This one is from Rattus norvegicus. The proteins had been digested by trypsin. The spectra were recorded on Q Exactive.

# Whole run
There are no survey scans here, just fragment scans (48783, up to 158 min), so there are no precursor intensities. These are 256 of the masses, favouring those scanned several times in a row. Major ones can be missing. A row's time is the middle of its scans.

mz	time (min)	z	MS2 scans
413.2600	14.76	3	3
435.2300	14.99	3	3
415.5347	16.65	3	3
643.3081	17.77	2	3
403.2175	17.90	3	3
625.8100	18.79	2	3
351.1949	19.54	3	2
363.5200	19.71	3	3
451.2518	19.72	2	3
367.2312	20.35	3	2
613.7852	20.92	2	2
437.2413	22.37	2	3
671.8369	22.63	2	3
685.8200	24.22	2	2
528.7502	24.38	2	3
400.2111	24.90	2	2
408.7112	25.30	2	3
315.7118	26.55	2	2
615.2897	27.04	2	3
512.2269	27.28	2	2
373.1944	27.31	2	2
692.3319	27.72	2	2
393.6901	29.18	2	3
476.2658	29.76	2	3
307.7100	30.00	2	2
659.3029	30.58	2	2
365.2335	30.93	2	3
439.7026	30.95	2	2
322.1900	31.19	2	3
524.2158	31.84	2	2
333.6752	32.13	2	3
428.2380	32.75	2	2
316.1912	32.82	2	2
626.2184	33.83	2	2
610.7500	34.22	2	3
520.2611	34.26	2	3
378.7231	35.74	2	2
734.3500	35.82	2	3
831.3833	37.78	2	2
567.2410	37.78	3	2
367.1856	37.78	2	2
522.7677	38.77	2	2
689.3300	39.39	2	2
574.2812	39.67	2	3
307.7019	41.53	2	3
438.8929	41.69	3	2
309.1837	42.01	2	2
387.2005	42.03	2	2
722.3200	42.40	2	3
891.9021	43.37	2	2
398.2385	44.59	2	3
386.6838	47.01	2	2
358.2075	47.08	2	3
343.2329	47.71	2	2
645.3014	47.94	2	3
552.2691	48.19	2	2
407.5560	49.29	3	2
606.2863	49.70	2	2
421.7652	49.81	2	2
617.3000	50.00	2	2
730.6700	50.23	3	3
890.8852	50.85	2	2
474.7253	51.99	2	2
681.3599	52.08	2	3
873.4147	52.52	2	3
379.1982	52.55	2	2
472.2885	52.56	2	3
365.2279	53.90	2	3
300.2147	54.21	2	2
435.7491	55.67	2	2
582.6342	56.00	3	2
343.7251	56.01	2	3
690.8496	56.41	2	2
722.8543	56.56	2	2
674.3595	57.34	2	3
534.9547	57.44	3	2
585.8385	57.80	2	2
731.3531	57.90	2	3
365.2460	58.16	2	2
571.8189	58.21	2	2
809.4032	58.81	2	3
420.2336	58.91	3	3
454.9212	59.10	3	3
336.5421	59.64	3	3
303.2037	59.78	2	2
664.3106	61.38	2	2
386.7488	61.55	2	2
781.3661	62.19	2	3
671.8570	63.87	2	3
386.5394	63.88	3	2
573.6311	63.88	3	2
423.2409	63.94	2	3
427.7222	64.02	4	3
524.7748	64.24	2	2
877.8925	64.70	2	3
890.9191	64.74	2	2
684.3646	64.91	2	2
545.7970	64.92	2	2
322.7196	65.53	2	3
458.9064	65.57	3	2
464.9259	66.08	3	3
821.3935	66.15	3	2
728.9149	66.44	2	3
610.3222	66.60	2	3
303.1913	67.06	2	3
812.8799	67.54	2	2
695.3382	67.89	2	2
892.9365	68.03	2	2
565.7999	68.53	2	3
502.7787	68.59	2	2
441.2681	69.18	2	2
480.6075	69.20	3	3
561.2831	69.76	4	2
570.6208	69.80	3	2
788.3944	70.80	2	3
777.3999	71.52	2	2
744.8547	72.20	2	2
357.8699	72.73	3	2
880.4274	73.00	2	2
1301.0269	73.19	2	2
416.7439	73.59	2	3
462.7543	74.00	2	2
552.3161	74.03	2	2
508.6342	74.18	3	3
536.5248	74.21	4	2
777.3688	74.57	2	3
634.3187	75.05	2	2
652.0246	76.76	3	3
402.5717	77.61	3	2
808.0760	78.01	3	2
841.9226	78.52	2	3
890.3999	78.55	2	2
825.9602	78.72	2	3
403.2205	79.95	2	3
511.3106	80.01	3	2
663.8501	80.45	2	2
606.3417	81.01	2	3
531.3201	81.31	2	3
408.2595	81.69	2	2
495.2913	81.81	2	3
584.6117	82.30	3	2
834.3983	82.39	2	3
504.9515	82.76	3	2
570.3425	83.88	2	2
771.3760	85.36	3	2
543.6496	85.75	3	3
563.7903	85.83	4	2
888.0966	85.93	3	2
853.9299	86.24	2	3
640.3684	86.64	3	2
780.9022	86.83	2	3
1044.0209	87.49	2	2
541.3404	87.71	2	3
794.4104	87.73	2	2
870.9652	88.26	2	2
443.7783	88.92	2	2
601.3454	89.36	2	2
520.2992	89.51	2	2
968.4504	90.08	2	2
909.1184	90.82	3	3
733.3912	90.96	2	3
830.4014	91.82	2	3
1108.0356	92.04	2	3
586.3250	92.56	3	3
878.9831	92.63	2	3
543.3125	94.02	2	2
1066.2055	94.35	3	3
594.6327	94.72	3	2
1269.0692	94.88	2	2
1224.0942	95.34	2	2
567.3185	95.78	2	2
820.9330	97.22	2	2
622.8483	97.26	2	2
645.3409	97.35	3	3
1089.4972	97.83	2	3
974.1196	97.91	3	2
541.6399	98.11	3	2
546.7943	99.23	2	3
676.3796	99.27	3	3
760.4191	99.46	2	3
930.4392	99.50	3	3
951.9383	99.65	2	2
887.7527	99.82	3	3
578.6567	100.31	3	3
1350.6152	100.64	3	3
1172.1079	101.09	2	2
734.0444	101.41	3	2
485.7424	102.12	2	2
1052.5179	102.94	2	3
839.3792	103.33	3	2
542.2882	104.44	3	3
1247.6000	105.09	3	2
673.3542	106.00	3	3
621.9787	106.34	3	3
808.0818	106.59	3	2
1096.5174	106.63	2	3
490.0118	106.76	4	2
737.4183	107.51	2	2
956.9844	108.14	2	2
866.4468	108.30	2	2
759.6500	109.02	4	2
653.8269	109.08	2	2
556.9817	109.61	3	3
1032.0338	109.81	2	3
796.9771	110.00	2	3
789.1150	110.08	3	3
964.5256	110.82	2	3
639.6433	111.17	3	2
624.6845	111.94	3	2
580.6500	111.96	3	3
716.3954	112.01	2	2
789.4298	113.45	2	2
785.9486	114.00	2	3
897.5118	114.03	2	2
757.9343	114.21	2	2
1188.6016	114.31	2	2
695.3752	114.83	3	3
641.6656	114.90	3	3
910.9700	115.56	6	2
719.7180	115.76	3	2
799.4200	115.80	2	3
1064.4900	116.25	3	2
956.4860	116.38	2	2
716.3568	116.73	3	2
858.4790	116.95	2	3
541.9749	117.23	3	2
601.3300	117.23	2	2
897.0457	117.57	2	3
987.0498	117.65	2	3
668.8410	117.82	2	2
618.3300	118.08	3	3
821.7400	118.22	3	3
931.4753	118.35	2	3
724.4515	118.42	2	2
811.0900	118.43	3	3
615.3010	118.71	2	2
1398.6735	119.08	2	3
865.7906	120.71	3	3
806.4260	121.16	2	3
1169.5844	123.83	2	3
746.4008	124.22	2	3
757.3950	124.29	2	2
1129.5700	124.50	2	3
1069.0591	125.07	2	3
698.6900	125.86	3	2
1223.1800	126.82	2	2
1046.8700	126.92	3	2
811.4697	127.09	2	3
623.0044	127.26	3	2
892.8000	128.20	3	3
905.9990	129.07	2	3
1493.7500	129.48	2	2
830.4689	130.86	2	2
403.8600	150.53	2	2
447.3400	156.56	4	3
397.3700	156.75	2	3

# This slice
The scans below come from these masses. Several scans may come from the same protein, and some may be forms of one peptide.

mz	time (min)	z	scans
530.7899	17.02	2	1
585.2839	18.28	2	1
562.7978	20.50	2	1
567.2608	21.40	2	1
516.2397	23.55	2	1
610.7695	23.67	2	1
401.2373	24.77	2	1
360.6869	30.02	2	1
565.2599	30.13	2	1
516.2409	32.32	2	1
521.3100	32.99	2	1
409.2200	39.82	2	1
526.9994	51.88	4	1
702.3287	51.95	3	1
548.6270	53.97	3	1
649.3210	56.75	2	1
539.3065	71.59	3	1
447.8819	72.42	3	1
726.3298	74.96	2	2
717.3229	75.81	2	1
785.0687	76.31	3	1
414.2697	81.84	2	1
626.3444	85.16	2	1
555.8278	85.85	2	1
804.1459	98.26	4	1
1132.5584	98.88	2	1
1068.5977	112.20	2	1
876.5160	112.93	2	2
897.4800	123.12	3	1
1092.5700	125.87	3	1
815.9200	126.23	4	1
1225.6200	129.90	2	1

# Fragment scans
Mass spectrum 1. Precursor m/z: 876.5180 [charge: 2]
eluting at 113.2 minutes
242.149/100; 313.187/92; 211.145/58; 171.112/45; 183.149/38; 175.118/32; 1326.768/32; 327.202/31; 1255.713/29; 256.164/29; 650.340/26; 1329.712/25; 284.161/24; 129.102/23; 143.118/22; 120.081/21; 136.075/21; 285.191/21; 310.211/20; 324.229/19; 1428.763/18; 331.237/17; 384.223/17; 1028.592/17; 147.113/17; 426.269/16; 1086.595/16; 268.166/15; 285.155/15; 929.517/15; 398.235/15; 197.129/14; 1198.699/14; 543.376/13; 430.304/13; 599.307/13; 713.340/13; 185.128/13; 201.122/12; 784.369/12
Fragment assignments: 242.149 [b3+] | 313.187 [b4+] | 171.112 [b2+] | 1326.768 [y14+] | 327.202 [int. AAIA] | 1255.713 [y13+] | 256.164 [int. AAI] | 129.102 [y1-H2O+] | 143.118 [a2+] | 285.191 [a4+] | 331.237 [y3+] | 1028.592 [y10+] | 147.113 [y1+] | 426.269 [b5+] | 929.517 [y9+] | 1198.699 [y12+] | 543.376 [y5+] | 430.304 [y4+] | 185.128 [int. AI]
Interpretation: AVAAIAGGLVDAEALVALK, 0.99
From: NADH-ubiquinone oxidoreductase 75 kDa subunit, mitochondrial (Ndufs1, Q66HF1)

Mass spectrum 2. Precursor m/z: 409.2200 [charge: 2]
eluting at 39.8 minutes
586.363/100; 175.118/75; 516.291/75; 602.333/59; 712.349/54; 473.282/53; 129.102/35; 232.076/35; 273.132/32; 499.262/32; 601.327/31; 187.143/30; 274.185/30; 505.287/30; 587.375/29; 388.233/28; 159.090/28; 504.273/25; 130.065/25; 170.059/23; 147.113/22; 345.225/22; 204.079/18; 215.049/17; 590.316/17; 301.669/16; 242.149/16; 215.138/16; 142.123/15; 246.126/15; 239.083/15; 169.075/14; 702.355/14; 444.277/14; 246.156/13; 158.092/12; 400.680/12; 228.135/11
Fragment assignments: 586.363 [y5+] | 175.118 [y1+] | 473.282 [y4+] | 232.076 [b2+] | 345.225 [y3+] | 204.079 [a2+] | 246.156 [y2+] | 158.092 [y1-NH3+]
Interpretation: AC[Carbamidomethyl]LQVAR, 0.99
From: Isoamyl acetate-hydrolyzing esterase 1 homolog (Iah1, Q711G3)

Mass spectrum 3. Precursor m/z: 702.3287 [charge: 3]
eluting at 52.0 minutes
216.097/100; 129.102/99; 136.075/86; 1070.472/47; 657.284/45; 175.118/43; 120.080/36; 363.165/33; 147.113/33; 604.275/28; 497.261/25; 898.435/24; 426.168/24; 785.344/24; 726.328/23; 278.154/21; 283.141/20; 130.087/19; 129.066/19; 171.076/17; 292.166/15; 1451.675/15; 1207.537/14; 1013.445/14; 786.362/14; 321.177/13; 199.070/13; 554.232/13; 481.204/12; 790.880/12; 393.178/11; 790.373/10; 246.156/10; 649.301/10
Fragment assignments: 216.097 [b2+] | 136.075 [imm(Y)] | 1070.472 [y10+] | 657.284 [y6+] | 175.118 [y1+] | 120.080 [imm(F)] | 363.165 [b3+] | 604.275 [b10++] | 497.261 [y5+] | 898.435 [b7+] | 785.344 [y7+] | 726.328 [y13++] | 292.166 [int. YK] | 1451.675 [y13+] | 1207.537 [b10+] | 1013.445 [y9+] | 199.070 [b2-NH3+] | 554.232 [int. PFHGD] | 790.880 [y14++ iso1] | 393.178 [y7++] | 790.373 [y14++] | 246.156 [y2+]
Interpretation: TNFYKPFHGDIQC[Carbamidomethyl]GGHAR, 0.99
From: Plexin-B2 (Plxnb2, A6K7K6)

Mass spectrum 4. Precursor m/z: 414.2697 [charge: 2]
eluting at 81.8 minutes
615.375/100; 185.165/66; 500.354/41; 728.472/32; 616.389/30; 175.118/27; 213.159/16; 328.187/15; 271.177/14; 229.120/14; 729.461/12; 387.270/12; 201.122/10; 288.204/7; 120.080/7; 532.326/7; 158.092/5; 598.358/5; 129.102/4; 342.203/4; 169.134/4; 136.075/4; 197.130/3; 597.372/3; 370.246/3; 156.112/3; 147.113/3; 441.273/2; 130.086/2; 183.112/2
Fragment assignments: 615.375 [y5+] | 185.165 [a2+] | 500.354 [y4+] | 728.472 [y6+] | 175.118 [y1+] | 213.159 [b2+] | 328.187 [b3+] | 271.177 [y2-NH3+] | 229.120 [int. LD] | 387.270 [y3+] | 201.122 [int. LD-CO] | 288.204 [y2+] | 158.092 [y1-NH3+] | 598.358 [y5-NH3+] | 342.203 [int. LDL] | 597.372 [y5-H2O+] | 370.246 [y3-NH3+] | 441.273 [b4+]
Interpretation: VLDLVLR, 0.98
From: Clustered mitochondria protein homolog (Cluh, A0A0U1RRV5)

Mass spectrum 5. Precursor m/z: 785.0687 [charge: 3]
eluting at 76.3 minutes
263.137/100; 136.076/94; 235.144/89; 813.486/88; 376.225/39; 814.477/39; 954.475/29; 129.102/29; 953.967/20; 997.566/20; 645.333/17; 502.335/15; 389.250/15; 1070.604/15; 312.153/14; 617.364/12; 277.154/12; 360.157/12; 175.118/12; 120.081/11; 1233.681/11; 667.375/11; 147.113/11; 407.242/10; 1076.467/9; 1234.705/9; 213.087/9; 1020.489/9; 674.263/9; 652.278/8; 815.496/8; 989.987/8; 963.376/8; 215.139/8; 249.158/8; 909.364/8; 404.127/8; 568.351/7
Fragment assignments: 263.137 [b2+] | 136.076 [imm(Y)] | 235.144 [a2+] | 813.486 [y7+] | 376.225 [b3+] | 954.475 [y18++ iso1] | 129.102 [y1-H2O+] | 953.967 [y18++] | 502.335 [y4+] | 389.250 [y3+] | 1070.604 [y10+] | 312.153 [int. PVD] | 617.364 [y5+] | 277.154 [int. YL] | 1233.681 [y11+] | 667.375 [int. PVDINK] | 147.113 [y1+] | 407.242 [y7++] | 213.087 [int. PD] | 249.158 [int. YL-CO]
Interpretation: VYLAPDGTSSEYGSIPVDINKK, 0.90
From: Plexin-B2 (Plxnb2, A6K7K6)

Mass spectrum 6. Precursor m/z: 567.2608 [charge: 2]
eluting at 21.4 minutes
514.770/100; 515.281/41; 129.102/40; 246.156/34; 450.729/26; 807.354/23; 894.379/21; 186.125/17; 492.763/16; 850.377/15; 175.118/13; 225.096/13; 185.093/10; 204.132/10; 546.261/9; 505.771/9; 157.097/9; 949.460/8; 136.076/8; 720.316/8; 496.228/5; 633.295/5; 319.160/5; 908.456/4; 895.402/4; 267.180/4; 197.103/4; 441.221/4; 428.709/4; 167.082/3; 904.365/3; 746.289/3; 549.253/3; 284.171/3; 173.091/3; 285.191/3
Fragment assignments: 246.156 [y2+] | 807.354 [y9+] | 894.379 [y10+] | 175.118 [y1+] | 546.261 [y6+] | 720.316 [y8+] | 496.228 [y11++] | 633.295 [y7+]
Interpretation: AAPSSSSGAGDAR, 0.99
From: Lysophosphatidylcholine acyltransferase 1 (Lpcat1, Q1HAQ0)

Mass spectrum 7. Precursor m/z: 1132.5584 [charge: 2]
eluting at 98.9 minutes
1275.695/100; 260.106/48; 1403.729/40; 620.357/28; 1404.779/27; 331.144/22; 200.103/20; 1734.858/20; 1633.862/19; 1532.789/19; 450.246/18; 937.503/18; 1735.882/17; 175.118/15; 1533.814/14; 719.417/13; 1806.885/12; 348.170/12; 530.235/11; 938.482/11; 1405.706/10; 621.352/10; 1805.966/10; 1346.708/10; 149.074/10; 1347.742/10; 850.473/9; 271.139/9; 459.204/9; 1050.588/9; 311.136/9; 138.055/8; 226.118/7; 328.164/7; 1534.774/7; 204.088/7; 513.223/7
Fragment assignments: 1275.695 [y11+] | 260.106 [b2+] | 1403.729 [y13+] | 620.357 [y5+] | 331.144 [b3+] | 200.103 [int. QA] | 1734.858 [y16+] | 1633.862 [y15+] | 1532.789 [y14+] | 450.246 [y3+] | 937.503 [y8+] | 175.118 [y1+] | 719.417 [y6+] | 530.235 [b5+] | 1346.708 [y12+] | 850.473 [y7+] | 271.139 [int. AQA] | 459.204 [b4+] | 1050.588 [y9+] | 226.118 [int. PQ] | 328.164 [int. QAQ]
Interpretation: MQAQATTEGAPQLSMVGLFQR, 0.99
From: Mitochondrial adenyl nucleotide antiporter SLC25A24 (Slc25a24, B1WC67)

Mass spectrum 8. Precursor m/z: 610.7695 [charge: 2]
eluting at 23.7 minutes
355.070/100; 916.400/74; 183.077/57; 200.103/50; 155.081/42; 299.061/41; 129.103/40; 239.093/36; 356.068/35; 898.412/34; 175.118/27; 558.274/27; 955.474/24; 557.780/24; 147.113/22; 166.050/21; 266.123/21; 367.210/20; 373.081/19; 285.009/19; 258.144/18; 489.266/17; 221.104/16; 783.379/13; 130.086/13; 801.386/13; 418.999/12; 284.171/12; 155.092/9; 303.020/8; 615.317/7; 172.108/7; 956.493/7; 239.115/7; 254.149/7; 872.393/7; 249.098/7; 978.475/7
Fragment assignments: -
Interpretation: unidentified

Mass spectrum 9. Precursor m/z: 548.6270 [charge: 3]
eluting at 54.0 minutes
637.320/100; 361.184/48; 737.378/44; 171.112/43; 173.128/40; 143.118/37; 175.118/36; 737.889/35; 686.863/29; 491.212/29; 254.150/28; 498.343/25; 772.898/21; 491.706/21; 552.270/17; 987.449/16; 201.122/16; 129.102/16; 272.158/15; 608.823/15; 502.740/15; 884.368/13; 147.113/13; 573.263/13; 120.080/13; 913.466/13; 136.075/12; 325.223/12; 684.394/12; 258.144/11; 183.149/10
Fragment assignments: 637.320 [y12++] | 361.184 [y3+] | 737.378 [y14++] | 171.112 [b2+] | 173.128 [int. TV-CO] | 143.118 [a2+] | 175.118 [y1+] | 686.863 [y13++] | 254.150 [b3-H2O+] | 772.898 [y15++] | 552.270 [y10++] | 987.449 [y9-NH3+] | 201.122 [int. TV] | 272.158 [b3+] | 608.823 [y11++] | 502.740 [y9++] | 573.263 [y5+] | 258.144 [int. TVG]
Interpretation: VATVGLVSSTRPDGER, 0.99
From: Plexin-B2 (Plxnb2, A6K7K6)

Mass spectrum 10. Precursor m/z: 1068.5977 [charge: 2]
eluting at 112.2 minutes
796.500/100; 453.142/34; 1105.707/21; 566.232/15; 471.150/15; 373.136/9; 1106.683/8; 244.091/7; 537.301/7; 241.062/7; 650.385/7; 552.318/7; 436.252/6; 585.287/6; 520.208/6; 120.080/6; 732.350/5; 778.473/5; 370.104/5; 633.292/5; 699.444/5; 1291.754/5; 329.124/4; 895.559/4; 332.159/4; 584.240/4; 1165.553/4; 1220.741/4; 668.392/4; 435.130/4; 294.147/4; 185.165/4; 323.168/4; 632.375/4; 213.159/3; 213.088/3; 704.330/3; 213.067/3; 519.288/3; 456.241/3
Fragment assignments: 796.500 [y7+] | 1105.707 [y10+] | 373.136 [int. DQE] | 244.091 [int. DQ] | 537.301 [int. PPQLT] | 650.385 [int. PPQLTI] | 436.252 [int. PPQL] | 585.287 [b5+] | 120.080 [imm(F)] | 732.350 [b6+] | 778.473 [y7-H2O+] | 699.444 [y6+] | 1291.754 [y12+] | 895.559 [y8+] | 1220.741 [y11+] | 185.165 [a2+] | 323.168 [int. PPQ] | 632.375 [int. PLVPPQ] | 213.159 [b2+] | 213.088 [int. DP] | 456.241 [b4+]
Interpretation: LVDQEFLADPLVPPQLTIK, 0.99
From: NADH-ubiquinone oxidoreductase 75 kDa subunit, mitochondrial (Ndufs1, Q66HF1)

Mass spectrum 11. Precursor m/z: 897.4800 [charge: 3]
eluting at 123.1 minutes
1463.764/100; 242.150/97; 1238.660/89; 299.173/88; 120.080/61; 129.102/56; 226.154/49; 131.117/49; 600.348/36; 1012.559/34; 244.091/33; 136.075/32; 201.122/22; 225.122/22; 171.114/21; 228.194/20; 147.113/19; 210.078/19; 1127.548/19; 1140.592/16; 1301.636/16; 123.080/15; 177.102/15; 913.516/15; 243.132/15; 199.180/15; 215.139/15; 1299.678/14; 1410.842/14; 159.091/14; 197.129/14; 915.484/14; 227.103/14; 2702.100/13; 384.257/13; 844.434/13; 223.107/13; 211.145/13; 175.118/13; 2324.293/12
Fragment assignments: 1463.764 [y14+] | 242.150 [b2+] | 1238.660 [y12+] | 299.173 [b3+] | 226.154 [int. PK] | 600.348 [y6+] | 1012.559 [y10+] | 201.122 [int. SI] | 225.122 [b2-NH3+] | 171.114 [int. GI] | 243.132 [int. EL] | 215.139 [int. EL-CO] | 197.129 [int. PV] | 915.484 [y9+] | 227.103 [int. PE] | 211.145 [int. IP] | 175.118 [y1+]
Interpretation: LQGIMELLESIPKPEPVTDVSAPAR, 0.90
From: Vacuolar protein sorting 13 homolog A (Vps13a, A0A8I5ZVN0)

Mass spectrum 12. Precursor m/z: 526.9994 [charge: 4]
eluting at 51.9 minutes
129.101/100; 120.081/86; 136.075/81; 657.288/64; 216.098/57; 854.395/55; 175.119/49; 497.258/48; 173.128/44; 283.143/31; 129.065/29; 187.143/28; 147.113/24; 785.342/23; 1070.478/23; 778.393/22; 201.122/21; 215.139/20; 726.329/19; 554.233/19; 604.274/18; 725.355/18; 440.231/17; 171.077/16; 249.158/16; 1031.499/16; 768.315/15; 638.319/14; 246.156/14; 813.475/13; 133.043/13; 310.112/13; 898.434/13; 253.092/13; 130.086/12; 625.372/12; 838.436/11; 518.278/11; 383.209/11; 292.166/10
The same neutral mass as scan 3, at another charge and at about the same time. Shared peaks include that scan's b10++, y1+, y2+, y5+, y6+, y7+, y10+ and y13++.
Fragment assignments: 120.081 [imm(F)] | 136.075 [imm(Y)] | 657.288 [y6+] | 216.098 [b2+] | 175.119 [y1+] | 497.258 [y5+] | 785.342 [y7+] | 1070.478 [y10+] | 726.329 [y13++] | 554.233 [int. PFHGD] | 604.274 [b10++] | 440.231 [y4+] | 768.315 [y7-NH3+] | 246.156 [y2+] | 133.043 [imm(C(cam))] | 310.112 [int. HGD] | 898.434 [b7+] | 383.209 [y3+] | 292.166 [int. YK]
Interpretation: TNFYKPFHGDIQC[Carbamidomethyl]GGHAR, 0.99
From: Plexin-B2 (Plxnb2, A6K7K6)

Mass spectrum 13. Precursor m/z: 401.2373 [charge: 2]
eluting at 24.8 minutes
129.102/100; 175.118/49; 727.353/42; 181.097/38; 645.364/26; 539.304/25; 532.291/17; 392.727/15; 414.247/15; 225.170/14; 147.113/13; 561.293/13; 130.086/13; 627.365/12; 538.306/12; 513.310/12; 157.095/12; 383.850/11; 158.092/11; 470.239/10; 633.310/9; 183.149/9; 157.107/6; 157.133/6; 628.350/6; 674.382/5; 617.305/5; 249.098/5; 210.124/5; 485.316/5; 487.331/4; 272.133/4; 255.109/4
Fragment assignments: 175.118 [y1+] | 645.364 [y6+] | 532.291 [y5+] | 392.727 [precursor-NH3++] | 414.247 [b4+] | 627.365 [b6+] | 513.310 [b5+] | 158.092 [y1-NH3+] | 157.107 [y1-H2O+] | 628.350 [y6-NH3+] | 485.316 [a5+] | 272.133 [y2-NH3+]
Interpretation: RISGVNR, 0.99
From: NADH dehydrogenase [ubiquinone] 1 alpha subcomplex subunit 1 (Ndufa1_predicted, A6JMH9)

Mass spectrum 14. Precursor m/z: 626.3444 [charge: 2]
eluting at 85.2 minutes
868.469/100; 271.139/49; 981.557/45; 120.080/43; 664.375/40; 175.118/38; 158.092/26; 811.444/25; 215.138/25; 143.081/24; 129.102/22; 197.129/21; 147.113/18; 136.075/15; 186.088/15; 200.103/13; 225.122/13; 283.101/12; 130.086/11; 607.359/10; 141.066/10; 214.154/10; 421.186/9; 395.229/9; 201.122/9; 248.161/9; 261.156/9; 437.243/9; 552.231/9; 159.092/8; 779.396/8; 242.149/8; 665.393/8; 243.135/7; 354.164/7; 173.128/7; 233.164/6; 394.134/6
Fragment assignments: 868.469 [y8+] | 271.139 [b3+] | 981.557 [y9+] | 120.080 [imm(F)] | 664.375 [y6+] | 175.118 [y1+] | 158.092 [y1-NH3+] | 811.444 [y7+] | 143.081 [b2+] | 136.075 [imm(Y)] | 200.103 [int. AQ] | 607.359 [y5+] | 214.154 [int. QL-CO] | 242.149 [int. QL]
Interpretation: AAQLGFGGIYVR, 0.99
From: Isobutyryl-CoA dehydrogenase, mitochondrial (Acad8, A0A8I5ZQL5)

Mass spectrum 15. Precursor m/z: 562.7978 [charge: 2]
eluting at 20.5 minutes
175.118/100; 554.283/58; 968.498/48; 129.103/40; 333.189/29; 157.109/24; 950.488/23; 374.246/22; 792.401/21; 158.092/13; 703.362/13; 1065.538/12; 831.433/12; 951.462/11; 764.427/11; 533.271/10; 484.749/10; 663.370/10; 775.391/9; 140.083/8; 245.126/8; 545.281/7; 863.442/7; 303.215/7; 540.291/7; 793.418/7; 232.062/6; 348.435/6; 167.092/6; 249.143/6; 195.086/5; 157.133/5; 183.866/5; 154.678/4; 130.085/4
Fragment assignments: 175.118 [y1+] | 554.283 [precursor-NH3++] | 968.498 [y8+] | 333.189 [y3+] | 157.109 [y1-H2O+] | 950.488 [b8+] | 792.401 [b6+] | 158.092 [y1-NH3+] | 703.362 [y6+] | 831.433 [y7+] | 951.462 [y8-NH3+] | 484.749 [y8++] | 663.370 [b5+] | 775.391 [b6-NH3+] | 245.126 [y2-NH3+] | 863.442 [b7+]
Interpretation: RHQLQEASR, 0.99
From: Clustered mitochondria protein homolog (Cluh, A0A0U1RRV5)

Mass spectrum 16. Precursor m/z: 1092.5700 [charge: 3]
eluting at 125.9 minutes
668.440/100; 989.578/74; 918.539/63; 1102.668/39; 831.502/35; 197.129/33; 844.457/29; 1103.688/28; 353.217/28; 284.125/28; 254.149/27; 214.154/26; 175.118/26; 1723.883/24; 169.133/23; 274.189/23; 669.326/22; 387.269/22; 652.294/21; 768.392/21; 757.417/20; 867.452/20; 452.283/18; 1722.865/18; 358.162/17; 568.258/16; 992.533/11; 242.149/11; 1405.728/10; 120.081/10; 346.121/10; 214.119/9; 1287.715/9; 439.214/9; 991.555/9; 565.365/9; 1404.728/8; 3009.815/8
Fragment assignments: 668.440 [y6+] | 989.578 [y9+] | 918.539 [y8+] | 1102.668 [y10+] | 831.502 [y7+] | 353.217 [int. PGVV] | 284.125 [b3-H2O+] | 254.149 [int. PGV] | 214.154 [int. QL-CO] | 175.118 [y1+] | 1723.883 [y16+ iso1] | 274.189 [y2+] | 669.326 [b7+] | 387.269 [y3+] | 652.294 [b7-NH3+] | 768.392 [b8+] | 867.452 [b9+] | 452.283 [int. PGVVV] | 1722.865 [y16+] | 242.149 [int. QL] | 214.119 [int. VN]
Interpretation: DSVNPGVVVLLGC[Carbamidomethyl]GALSSTC[Carbamidomethyl]GQLASYPLALVR with an M+2 precursor, 0.90
From: Mitochondrial adenyl nucleotide antiporter SLC25A24 (Slc25a24, B1WC67)

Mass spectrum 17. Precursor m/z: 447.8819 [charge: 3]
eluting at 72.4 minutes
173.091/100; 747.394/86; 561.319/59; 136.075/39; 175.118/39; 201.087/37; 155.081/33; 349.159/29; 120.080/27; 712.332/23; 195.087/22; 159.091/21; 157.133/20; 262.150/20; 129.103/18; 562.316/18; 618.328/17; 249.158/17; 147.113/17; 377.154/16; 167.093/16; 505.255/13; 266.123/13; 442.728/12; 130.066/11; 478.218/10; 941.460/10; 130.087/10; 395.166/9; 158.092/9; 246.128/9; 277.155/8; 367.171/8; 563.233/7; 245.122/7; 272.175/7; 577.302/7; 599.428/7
Fragment assignments: 173.091 [a2+] | 747.394 [y5+] | 561.319 [y4+] | 175.118 [y1+] | 201.087 [b2+] | 195.087 [int. GH] | 159.091 [imm(W)] | 262.150 [y2+] | 167.093 [int. GH-CO] | 266.123 [int. AGH] | 442.728 [y6++] | 941.460 [y7+] | 395.166 [int. EAGH] | 158.092 [y1-NH3+] | 245.122 [y2-NH3+]
Interpretation: AEEAGHWLWSR, 0.99
From: Plexin-B2 (Plxnb2, A6K7K6)

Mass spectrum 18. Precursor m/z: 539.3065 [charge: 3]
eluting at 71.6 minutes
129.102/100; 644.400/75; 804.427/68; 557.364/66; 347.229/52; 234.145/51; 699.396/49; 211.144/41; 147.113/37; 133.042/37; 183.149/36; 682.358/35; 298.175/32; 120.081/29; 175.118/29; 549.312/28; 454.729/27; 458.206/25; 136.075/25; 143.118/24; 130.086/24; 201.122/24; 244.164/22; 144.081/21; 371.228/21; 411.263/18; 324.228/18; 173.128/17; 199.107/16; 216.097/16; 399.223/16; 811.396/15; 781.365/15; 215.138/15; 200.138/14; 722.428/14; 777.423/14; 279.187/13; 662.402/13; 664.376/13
Fragment assignments: -
Interpretation: no peptide assigned

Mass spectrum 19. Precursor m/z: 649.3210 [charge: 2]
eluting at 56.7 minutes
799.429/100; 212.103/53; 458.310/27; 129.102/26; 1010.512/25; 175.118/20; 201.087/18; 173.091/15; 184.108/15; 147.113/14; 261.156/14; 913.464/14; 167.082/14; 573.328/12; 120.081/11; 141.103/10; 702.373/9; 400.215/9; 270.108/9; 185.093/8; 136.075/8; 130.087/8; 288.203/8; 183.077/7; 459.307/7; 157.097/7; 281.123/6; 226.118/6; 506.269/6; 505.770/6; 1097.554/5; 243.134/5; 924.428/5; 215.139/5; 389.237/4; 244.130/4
Fragment assignments: 799.429 [y7+] | 212.103 [int. PN] | 458.310 [y4+] | 1010.512 [y9+] | 175.118 [y1+] | 201.087 [b2+] | 173.091 [a2+] | 184.108 [int. PN-CO] | 913.464 [y8+] | 167.082 [int. SP-H2O] | 573.328 [y5+] | 702.373 [y6+] | 400.215 [y7++] | 270.108 [b3-H2O+] | 185.093 [int. SP] | 288.203 [y2+] | 183.077 [b2-H2O+] | 157.097 [int. SP-CO] | 506.269 [y9++ iso1] | 505.770 [y9++] | 1097.554 [y10+]
Interpretation: EASPNPEDGIIR, 0.99
From: Plexin-B2 (Plxnb2, A6K7K6)

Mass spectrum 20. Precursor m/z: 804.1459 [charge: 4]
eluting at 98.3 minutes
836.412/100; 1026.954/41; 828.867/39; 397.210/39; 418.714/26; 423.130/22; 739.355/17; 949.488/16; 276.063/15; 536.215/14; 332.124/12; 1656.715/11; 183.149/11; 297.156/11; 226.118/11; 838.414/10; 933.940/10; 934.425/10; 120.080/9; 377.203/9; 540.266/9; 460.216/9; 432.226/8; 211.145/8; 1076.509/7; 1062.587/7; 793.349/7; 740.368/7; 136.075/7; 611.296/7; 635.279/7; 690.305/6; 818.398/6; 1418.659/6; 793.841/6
Fragment assignments: 836.412 [y8+] | 1026.954 [b19++] | 828.867 [b15++] | 397.210 [int. PIAD] | 418.714 [y8++] | 423.130 [b3+] | 739.355 [y7+] | 949.488 [y9+] | 276.063 [b2+] | 536.215 [b4+] | 1656.715 [b15+] | 183.149 [int. PI-CO] | 297.156 [y5-H2O++] | 226.118 [int. GAP] | 933.940 [b17++] | 120.080 [imm(F)] | 377.203 [y3+] | 540.266 [y4+] | 460.216 [int. PGAAY] | 211.145 [int. PI] | 1076.509 [b20++] | 1062.587 [y10+] | 793.349 [b14++] | 136.075 [imm(Y)] | 611.296 [y5+] | 635.279 [b5+] | 818.398 [y8-H2O+]
Interpretation: DC[Carbamidomethyl]FIVYQGHHGDVGAPIADVILPGAAYTEK, 0.99
From: NADH-ubiquinone oxidoreductase 75 kDa subunit, mitochondrial (Ndufs1, Q66HF1)

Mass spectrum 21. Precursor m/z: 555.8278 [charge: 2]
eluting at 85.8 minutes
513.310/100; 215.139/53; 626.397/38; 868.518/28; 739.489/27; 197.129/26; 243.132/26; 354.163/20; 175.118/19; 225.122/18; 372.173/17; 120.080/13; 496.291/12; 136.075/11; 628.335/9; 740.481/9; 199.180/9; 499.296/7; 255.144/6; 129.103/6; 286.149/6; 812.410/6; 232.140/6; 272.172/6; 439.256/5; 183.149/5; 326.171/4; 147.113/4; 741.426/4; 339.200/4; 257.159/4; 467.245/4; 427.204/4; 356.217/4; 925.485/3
Fragment assignments: 513.310 [y4+] | 215.139 [a2+] | 626.397 [y5+] | 868.518 [y7+] | 243.132 [b2+] | 354.163 [b3-H2O+] | 175.118 [y1+] | 225.122 [b2-H2O+] | 372.173 [b3+] | 496.291 [y4-NH3+] | 286.149 [y2-NH3+] | 339.200 [int. PLQ] | 257.159 [y4++] | 467.245 [b4-H2O+] | 356.217 [int. LEI]
Interpretation: ELEIIPLQR, 0.99
From: Inositol monophosphatase 1 (Impa1, P97697)
Apparently also in the isolation window: AFAHITGGGLLENIPR, charge 3, m/z 555.97; its peaks: 272.172 [y2+] | 427.204 [b4+] | 499.296 [y4+] | 628.335 [y5+] | 925.485 [b10+]

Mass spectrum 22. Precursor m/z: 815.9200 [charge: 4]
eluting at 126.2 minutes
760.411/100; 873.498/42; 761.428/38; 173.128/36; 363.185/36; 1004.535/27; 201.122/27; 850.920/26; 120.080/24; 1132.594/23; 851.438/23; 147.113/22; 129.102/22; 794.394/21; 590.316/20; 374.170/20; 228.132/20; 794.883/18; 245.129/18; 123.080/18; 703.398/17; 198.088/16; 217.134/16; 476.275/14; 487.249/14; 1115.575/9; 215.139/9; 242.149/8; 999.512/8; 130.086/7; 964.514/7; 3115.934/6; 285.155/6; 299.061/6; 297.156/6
Fragment assignments: 760.411 [y7+] | 873.498 [y8+] | 173.128 [a2+] | 363.185 [y3+] | 1004.535 [y9+] | 201.122 [b2+] | 850.920 [b15++] | 120.080 [imm(F)] | 1132.594 [y10+] | 147.113 [y1+] | 129.102 [y1-H2O+] | 794.394 [b14++] | 590.316 [y5+] | 374.170 [int. EPF] | 228.132 [int. VQ] | 245.129 [int. ML] | 703.398 [y6+] | 217.134 [int. ML-CO] | 476.275 [y4+] | 487.249 [int. IEPF] | 1115.575 [y10-NH3+] | 242.149 [int. LQ] | 999.512 [b18-NH3++] | 130.086 [y1-NH3+] | 285.155 [int. GLN]
Interpretation: SLDKNNDGKIEPFEIVQSLQMLGLNISEK with an M+1 precursor, 0.45; else SLDKNNDGKIEPFEIVQ[Deamidated]SLQMLGLNISEK, 0.30; else SLDKN[Deamidated]NDGKIEPFEIVQSLQMLGLNISEK, 0.05; else SLDKNN[Deamidated]DGKIEPFEIVQSLQMLGLNISEK, 0.05
A deamidated peptide is hard to tell from a heavier isotope of the unmodified one.
From: Mitochondrial adenyl nucleotide antiporter SLC25A24 (Slc25a24, B1WC67)

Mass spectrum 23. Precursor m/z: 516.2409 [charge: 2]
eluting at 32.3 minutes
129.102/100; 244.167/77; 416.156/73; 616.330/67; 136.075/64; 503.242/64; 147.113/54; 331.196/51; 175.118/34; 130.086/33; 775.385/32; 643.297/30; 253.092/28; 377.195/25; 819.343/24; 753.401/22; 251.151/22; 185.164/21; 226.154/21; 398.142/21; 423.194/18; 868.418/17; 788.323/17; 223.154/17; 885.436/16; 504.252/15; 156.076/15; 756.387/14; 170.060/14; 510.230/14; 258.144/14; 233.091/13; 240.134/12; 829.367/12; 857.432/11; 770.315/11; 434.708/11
Fragment assignments: 129.102 [y1-H2O+] | 244.167 [y2+] | 416.156 [b3+] | 616.330 [y6+] | 136.075 [imm(Y)] | 503.242 [y5+] | 147.113 [y1+] | 331.196 [y3+] | 130.086 [y1-NH3+] | 253.092 [int. DH] | 377.195 [y7++] | 753.401 [y7+] | 251.151 [int. HL] | 226.154 [y2-H2O+] | 398.142 [b3-H2O+] | 868.418 [y8+] | 788.323 [b7+] | 223.154 [int. HL-CO] | 770.315 [b7-H2O+] | 434.708 [y8++]
Interpretation: YDHLGDSPK, 0.99
From: NADH-ubiquinone oxidoreductase 75 kDa subunit, mitochondrial (Ndufs1, Q66HF1)

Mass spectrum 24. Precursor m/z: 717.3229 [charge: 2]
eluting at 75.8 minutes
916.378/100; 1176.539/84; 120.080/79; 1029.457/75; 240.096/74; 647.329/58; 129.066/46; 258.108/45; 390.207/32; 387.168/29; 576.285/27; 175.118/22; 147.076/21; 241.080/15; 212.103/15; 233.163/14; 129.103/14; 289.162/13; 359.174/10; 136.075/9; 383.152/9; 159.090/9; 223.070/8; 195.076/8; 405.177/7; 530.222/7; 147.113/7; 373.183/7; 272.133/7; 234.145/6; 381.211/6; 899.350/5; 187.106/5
Fragment assignments: 916.378 [y8+] | 1176.539 [y10+] | 120.080 [imm(F)] | 1029.457 [y9+] | 240.096 [b2-H2O+] | 647.329 [y5+] | 258.108 [b2+] | 390.207 [y3+] | 387.168 [b3-H2O+] | 576.285 [y4+] | 175.118 [y1+] | 241.080 [b2-NH3+] | 289.162 [y2+] | 383.152 [int. LD[Dehydrated]GD] | 159.090 [imm(W)] | 405.177 [b3+] | 373.183 [y3-NH3+] | 272.133 [y2-NH3+] | 899.350 [y8-NH3+]
Interpretation: EQFLD[Dehydrated]GDAWTNR, 0.45; else EQFLDGD[Dehydrated]AWTNR, 0.45
Positional isomers that this scan does not fully resolve.
From: Calreticulin (Calr, P18418)

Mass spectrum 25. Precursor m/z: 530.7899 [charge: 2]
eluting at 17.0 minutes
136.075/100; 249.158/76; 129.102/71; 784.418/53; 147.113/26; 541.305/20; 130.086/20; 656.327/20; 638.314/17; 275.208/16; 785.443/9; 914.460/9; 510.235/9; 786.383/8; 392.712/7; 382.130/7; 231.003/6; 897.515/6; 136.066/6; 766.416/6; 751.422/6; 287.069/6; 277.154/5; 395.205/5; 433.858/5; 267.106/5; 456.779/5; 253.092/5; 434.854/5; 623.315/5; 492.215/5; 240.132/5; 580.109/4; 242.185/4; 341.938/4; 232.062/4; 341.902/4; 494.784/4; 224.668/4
Fragment assignments: 136.075 [imm(Y)] | 249.158 [a2+] | 129.102 [y1-H2O+] | 784.418 [y6+] | 147.113 [y1+] | 541.305 [y4+] | 130.086 [y1-NH3+] | 656.327 [y5+] | 638.314 [y5-H2O+] | 275.208 [y2+] | 914.460 [b7+] | 786.383 [b6+] | 392.712 [y6++] | 897.515 [y7+] | 766.416 [y6-H2O+] | 277.154 [b2+] | 395.205 [int. HEK] | 267.106 [int. HE] | 253.092 [int. DH] | 242.185 [int. LK]
Interpretation: YLKDHEKK, 0.99
From: Mitochondrial adenyl nucleotide antiporter SLC25A24 (Slc25a24, B1WC67)

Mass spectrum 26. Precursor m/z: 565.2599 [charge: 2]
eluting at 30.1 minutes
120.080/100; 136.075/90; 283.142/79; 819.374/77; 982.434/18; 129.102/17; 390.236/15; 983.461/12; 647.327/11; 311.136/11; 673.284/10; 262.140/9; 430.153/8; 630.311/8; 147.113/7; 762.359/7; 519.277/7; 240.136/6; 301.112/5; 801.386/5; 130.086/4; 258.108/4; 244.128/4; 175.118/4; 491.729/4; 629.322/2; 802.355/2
Fragment assignments: 120.080 [imm(F)] | 136.075 [imm(Y)] | 283.142 [a2+] | 819.374 [y7+] | 982.434 [y8+] | 129.102 [y1-H2O+] | 390.236 [y3+] | 647.327 [y5+] | 311.136 [b2+] | 262.140 [y2+] | 430.153 [int. GDQE] | 630.311 [y5-NH3+] | 147.113 [y1+] | 762.359 [y6+] | 519.277 [y4+] | 301.112 [int. GDQ] | 801.386 [y7-H2O+] | 130.086 [y1-NH3+] | 258.108 [int. QE] | 244.128 [y2-H2O+] | 491.729 [y8++] | 629.322 [y5-H2O+] | 802.355 [y7-NH3+]
Interpretation: FYGDQEKDK, 0.99
From: Calreticulin (Calr, P18418)

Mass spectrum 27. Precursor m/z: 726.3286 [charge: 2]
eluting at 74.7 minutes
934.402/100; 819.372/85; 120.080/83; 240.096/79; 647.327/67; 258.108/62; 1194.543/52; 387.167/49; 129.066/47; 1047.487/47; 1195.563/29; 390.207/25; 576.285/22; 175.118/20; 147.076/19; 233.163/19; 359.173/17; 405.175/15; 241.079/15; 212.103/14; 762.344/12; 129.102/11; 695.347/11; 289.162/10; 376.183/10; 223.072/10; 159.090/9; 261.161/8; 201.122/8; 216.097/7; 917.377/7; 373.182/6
Fragment assignments: 934.402 [y8+] | 819.372 [y7+] | 120.080 [imm(F)] | 240.096 [b2-H2O+] | 647.327 [y5+] | 258.108 [b2+] | 1194.543 [y10+] | 387.167 [b3-H2O+] | 1047.487 [y9+] | 390.207 [y3+] | 576.285 [y4+] | 175.118 [y1+] | 233.163 [int. FL-CO] | 359.173 [int. AWT] | 405.175 [b3+] | 241.079 [b2-NH3+] | 762.344 [y6+] | 289.162 [y2+] | 376.183 [int. FLD] | 159.090 [imm(W)] | 261.161 [int. FL] | 216.097 [int. TN] | 917.377 [y8-NH3+] | 373.182 [y3-NH3+]
Interpretation: EQFLDGDAWTNR, 0.99
From: Calreticulin (Calr, P18418)

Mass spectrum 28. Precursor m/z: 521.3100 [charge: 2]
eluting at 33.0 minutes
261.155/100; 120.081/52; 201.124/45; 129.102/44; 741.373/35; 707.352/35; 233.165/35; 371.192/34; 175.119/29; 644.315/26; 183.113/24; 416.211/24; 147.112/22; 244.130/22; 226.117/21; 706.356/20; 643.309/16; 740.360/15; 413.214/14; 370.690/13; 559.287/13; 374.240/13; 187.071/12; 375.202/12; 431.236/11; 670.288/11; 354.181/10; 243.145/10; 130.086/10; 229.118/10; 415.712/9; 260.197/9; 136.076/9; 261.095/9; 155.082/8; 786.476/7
Fragment assignments: -
Interpretation: no peptide assigned

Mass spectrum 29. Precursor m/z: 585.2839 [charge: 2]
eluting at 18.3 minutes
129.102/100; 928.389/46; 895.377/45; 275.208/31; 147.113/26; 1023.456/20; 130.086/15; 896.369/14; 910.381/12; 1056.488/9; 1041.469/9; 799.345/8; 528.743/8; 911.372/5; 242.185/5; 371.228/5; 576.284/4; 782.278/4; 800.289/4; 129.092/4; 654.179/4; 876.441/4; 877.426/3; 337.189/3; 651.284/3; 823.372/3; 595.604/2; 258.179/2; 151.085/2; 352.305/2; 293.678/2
Fragment assignments: 129.102 [y1-H2O+] | 928.389 [y7+] | 895.377 [b7+] | 275.208 [y2+] | 147.113 [y1+] | 1023.456 [b8+] | 130.086 [y1-NH3+] | 910.381 [y7-H2O+] | 1056.488 [y8+] | 799.345 [y6+] | 528.743 [y8++] | 911.372 [y7-NH3+] | 242.185 [b2+] | 371.228 [b3+] | 576.284 [precursor-H2O++] | 651.284 [b5+] | 258.179 [y2-NH3+]
Interpretation: LKEEEEDKK, carrying a sodium ion in place of a proton (+21.982 Da) at an undetermined site, 0.90
From: Calreticulin (Calr, P18418)

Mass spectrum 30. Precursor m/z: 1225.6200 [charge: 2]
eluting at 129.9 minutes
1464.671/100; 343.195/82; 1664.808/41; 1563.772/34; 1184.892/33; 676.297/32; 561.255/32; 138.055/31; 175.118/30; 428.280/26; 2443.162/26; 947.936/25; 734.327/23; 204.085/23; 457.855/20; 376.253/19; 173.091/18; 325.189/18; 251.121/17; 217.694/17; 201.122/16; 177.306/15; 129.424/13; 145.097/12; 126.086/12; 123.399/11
Fragment assignments: 1464.671 [y12+] | 343.195 [b4+] | 1664.808 [y14+] | 1563.772 [y13+] | 676.297 [y5+] | 561.255 [y4+] | 175.118 [y1+] | 173.091 [b2+] | 325.189 [b4-H2O+] | 201.122 [int. IS] | 145.097 [a2+]
Interpretation: TALGISELTVTDLFQAIDQEER with an M+1 precursor, 0.90
From: Lysophosphatidylcholine acyltransferase 1 (Lpcat1, Q1HAQ0)

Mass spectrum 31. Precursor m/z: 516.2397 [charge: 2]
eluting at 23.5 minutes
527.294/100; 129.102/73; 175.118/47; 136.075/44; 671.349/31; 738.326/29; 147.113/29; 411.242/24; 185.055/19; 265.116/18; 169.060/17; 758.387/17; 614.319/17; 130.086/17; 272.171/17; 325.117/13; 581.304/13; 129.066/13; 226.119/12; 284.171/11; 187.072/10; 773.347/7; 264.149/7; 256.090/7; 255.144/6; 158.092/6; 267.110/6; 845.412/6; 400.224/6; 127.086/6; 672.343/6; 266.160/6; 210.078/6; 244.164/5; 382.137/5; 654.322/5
Fragment assignments: 527.294 [y5+] | 175.118 [y1+] | 671.349 [y7+] | 169.060 [b2-H2O+] | 758.387 [y8+] | 614.319 [y6+] | 272.171 [y2+] | 187.072 [b2+] | 264.149 [y5++] | 256.090 [b3-H2O+] | 255.144 [y2-NH3+] | 158.092 [y1-NH3+] | 845.412 [y9+] | 654.322 [y7-NH3+]
Interpretation: EGSSGSPGTPR, 0.99
From: RCG35999, isoform CRA_b (Smtn, A6IKC2)

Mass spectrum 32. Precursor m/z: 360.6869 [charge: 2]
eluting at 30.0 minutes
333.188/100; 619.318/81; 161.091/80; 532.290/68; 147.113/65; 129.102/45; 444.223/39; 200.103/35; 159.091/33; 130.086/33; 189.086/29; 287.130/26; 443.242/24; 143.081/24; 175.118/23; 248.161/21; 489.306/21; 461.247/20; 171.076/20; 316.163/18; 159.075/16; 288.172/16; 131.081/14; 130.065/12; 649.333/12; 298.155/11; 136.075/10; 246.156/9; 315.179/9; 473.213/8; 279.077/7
Fragment assignments: 619.318 [y6+] | 161.091 [a2+] | 532.290 [y5+] | 444.223 [y4-NH3+] | 200.103 [int. QA] | 189.086 [b2+] | 443.242 [y4-H2O+] | 175.118 [y1+] | 461.247 [y4+] | 171.076 [b2-H2O+] | 159.075 [int. SA] | 131.081 [int. SA-CO] | 246.156 [y2+]
Interpretation: TSASQAR, 0.70; else TSAQSAR, 0.20
The order of two neighbouring residues is in doubt.
From: RCG35999, isoform CRA_b (Smtn, A6IKC2), if the peptide is right

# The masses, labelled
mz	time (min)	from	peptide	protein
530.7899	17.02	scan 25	YLKDHEKK	Slc25a24
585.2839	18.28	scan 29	LKEEEEDKK with a sodium ion in place of a proton (+21.982 Da) (unlocalised)	Calr
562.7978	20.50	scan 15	RHQLQEASR	Cluh
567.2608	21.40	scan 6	AAPSSSSGAGDAR	Lpcat1
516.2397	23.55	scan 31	EGSSGSPGTPR	Smtn
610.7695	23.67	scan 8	unknown	-
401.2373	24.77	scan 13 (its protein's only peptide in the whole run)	RISGVNR	NADH dehydrogenase [ubiquinone] 1 alpha subcomplex subunit 1 (A6JMH9) (rests on one peptide)
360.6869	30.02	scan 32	TSASQAR (uncertain)	Smtn, if the peptide is right
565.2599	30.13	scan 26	FYGDQEKDK	Calr
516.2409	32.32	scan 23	YDHLGDSPK	Ndufs1
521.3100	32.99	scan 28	unknown	-
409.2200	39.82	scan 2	AC[Carbamidomethyl]LQVAR	Iah1
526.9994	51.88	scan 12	TNFYKPFHGDIQC[Carbamidomethyl]GGHAR	Plxnb2
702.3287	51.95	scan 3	TNFYKPFHGDIQC[Carbamidomethyl]GGHAR	Plxnb2
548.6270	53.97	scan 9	VATVGLVSSTRPDGER	Plxnb2
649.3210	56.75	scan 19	EASPNPEDGIIR	Plxnb2
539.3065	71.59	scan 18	unknown	-
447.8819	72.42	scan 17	AEEAGHWLWSR	Plxnb2
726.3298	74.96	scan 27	EQFLDGDAWTNR	Calr
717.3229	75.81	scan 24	EQFLD[Dehydrated]GDAWTNR (site uncertain)	Calr
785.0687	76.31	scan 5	VYLAPDGTSSEYGSIPVDINKK	Plxnb2
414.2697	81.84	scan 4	VLDLVLR	Cluh
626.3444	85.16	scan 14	AAQLGFGGIYVR	Acad8
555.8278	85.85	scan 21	ELEIIPLQR	Impa1
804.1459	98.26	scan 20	DC[Carbamidomethyl]FIVYQGHHGDVGAPIADVILPGAAYTEK	Ndufs1
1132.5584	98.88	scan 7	MQAQATTEGAPQLSMVGLFQR	Slc25a24
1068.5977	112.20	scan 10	LVDQEFLADPLVPPQLTIK	Ndufs1
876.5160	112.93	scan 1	AVAAIAGGLVDAEALVALK	Ndufs1
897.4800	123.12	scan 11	LQGIMELLESIPKPEPVTDVSAPAR	Vps13a
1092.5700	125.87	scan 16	DSVNPGVVVLLGC[Carbamidomethyl]GALSSTC[Carbamidomethyl]GQLASYPLALVR with an M+2 precursor	Slc25a24
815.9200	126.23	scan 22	SLDKNNDGKIEPFEIVQSLQMLGLNISEK with an M+1 precursor (uncertain)	Slc25a24
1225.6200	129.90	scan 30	TALGISELTVTDLFQAIDQEER with an M+1 precursor	Lpcat1

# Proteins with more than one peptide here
- Scans 1, 10, 20 and 23: 4 peptides of NADH-ubiquinone oxidoreductase 75 kDa subunit, mitochondrial (Ndufs1, Q66HF1). These scans cover residues 337-355, 442-450, 563-592 and 674-692 of its 727 residues.
- Scans 3, 5, 9, 12, 17 and 19: 5 peptides of Plexin-B2 (Plxnb2, A6K7K6). These scans cover residues 151-166, 341-358, 420-441, 506-516 and 650-661 of its 1841 residues.
- Scans 4 and 15: 2 peptides of Clustered mitochondria protein homolog (Cluh, A0A0U1RRV5). These scans cover residues 832-838 and 1303-1311 of its 1349 residues.
- Scans 6 and 30: 2 peptides of Lysophosphatidylcholine acyltransferase 1 (Lpcat1, Q1HAQ0). These scans cover residues 10-22 and 447-468 of its 534 residues.
- Scans 7, 16, 22 and 25: 4 peptides of Mitochondrial adenyl nucleotide antiporter SLC25A24 (Slc25a24, B1WC67). These scans cover residues 83-90, 97-125, 377-408 and 411-431 of its 475 residues.
- Scans 24, 26, 27 and 29: 3 peptides of Calreticulin (Calr, P18418). These scans cover residues 25-36, 56-64 and 367-375 of its 416 residues.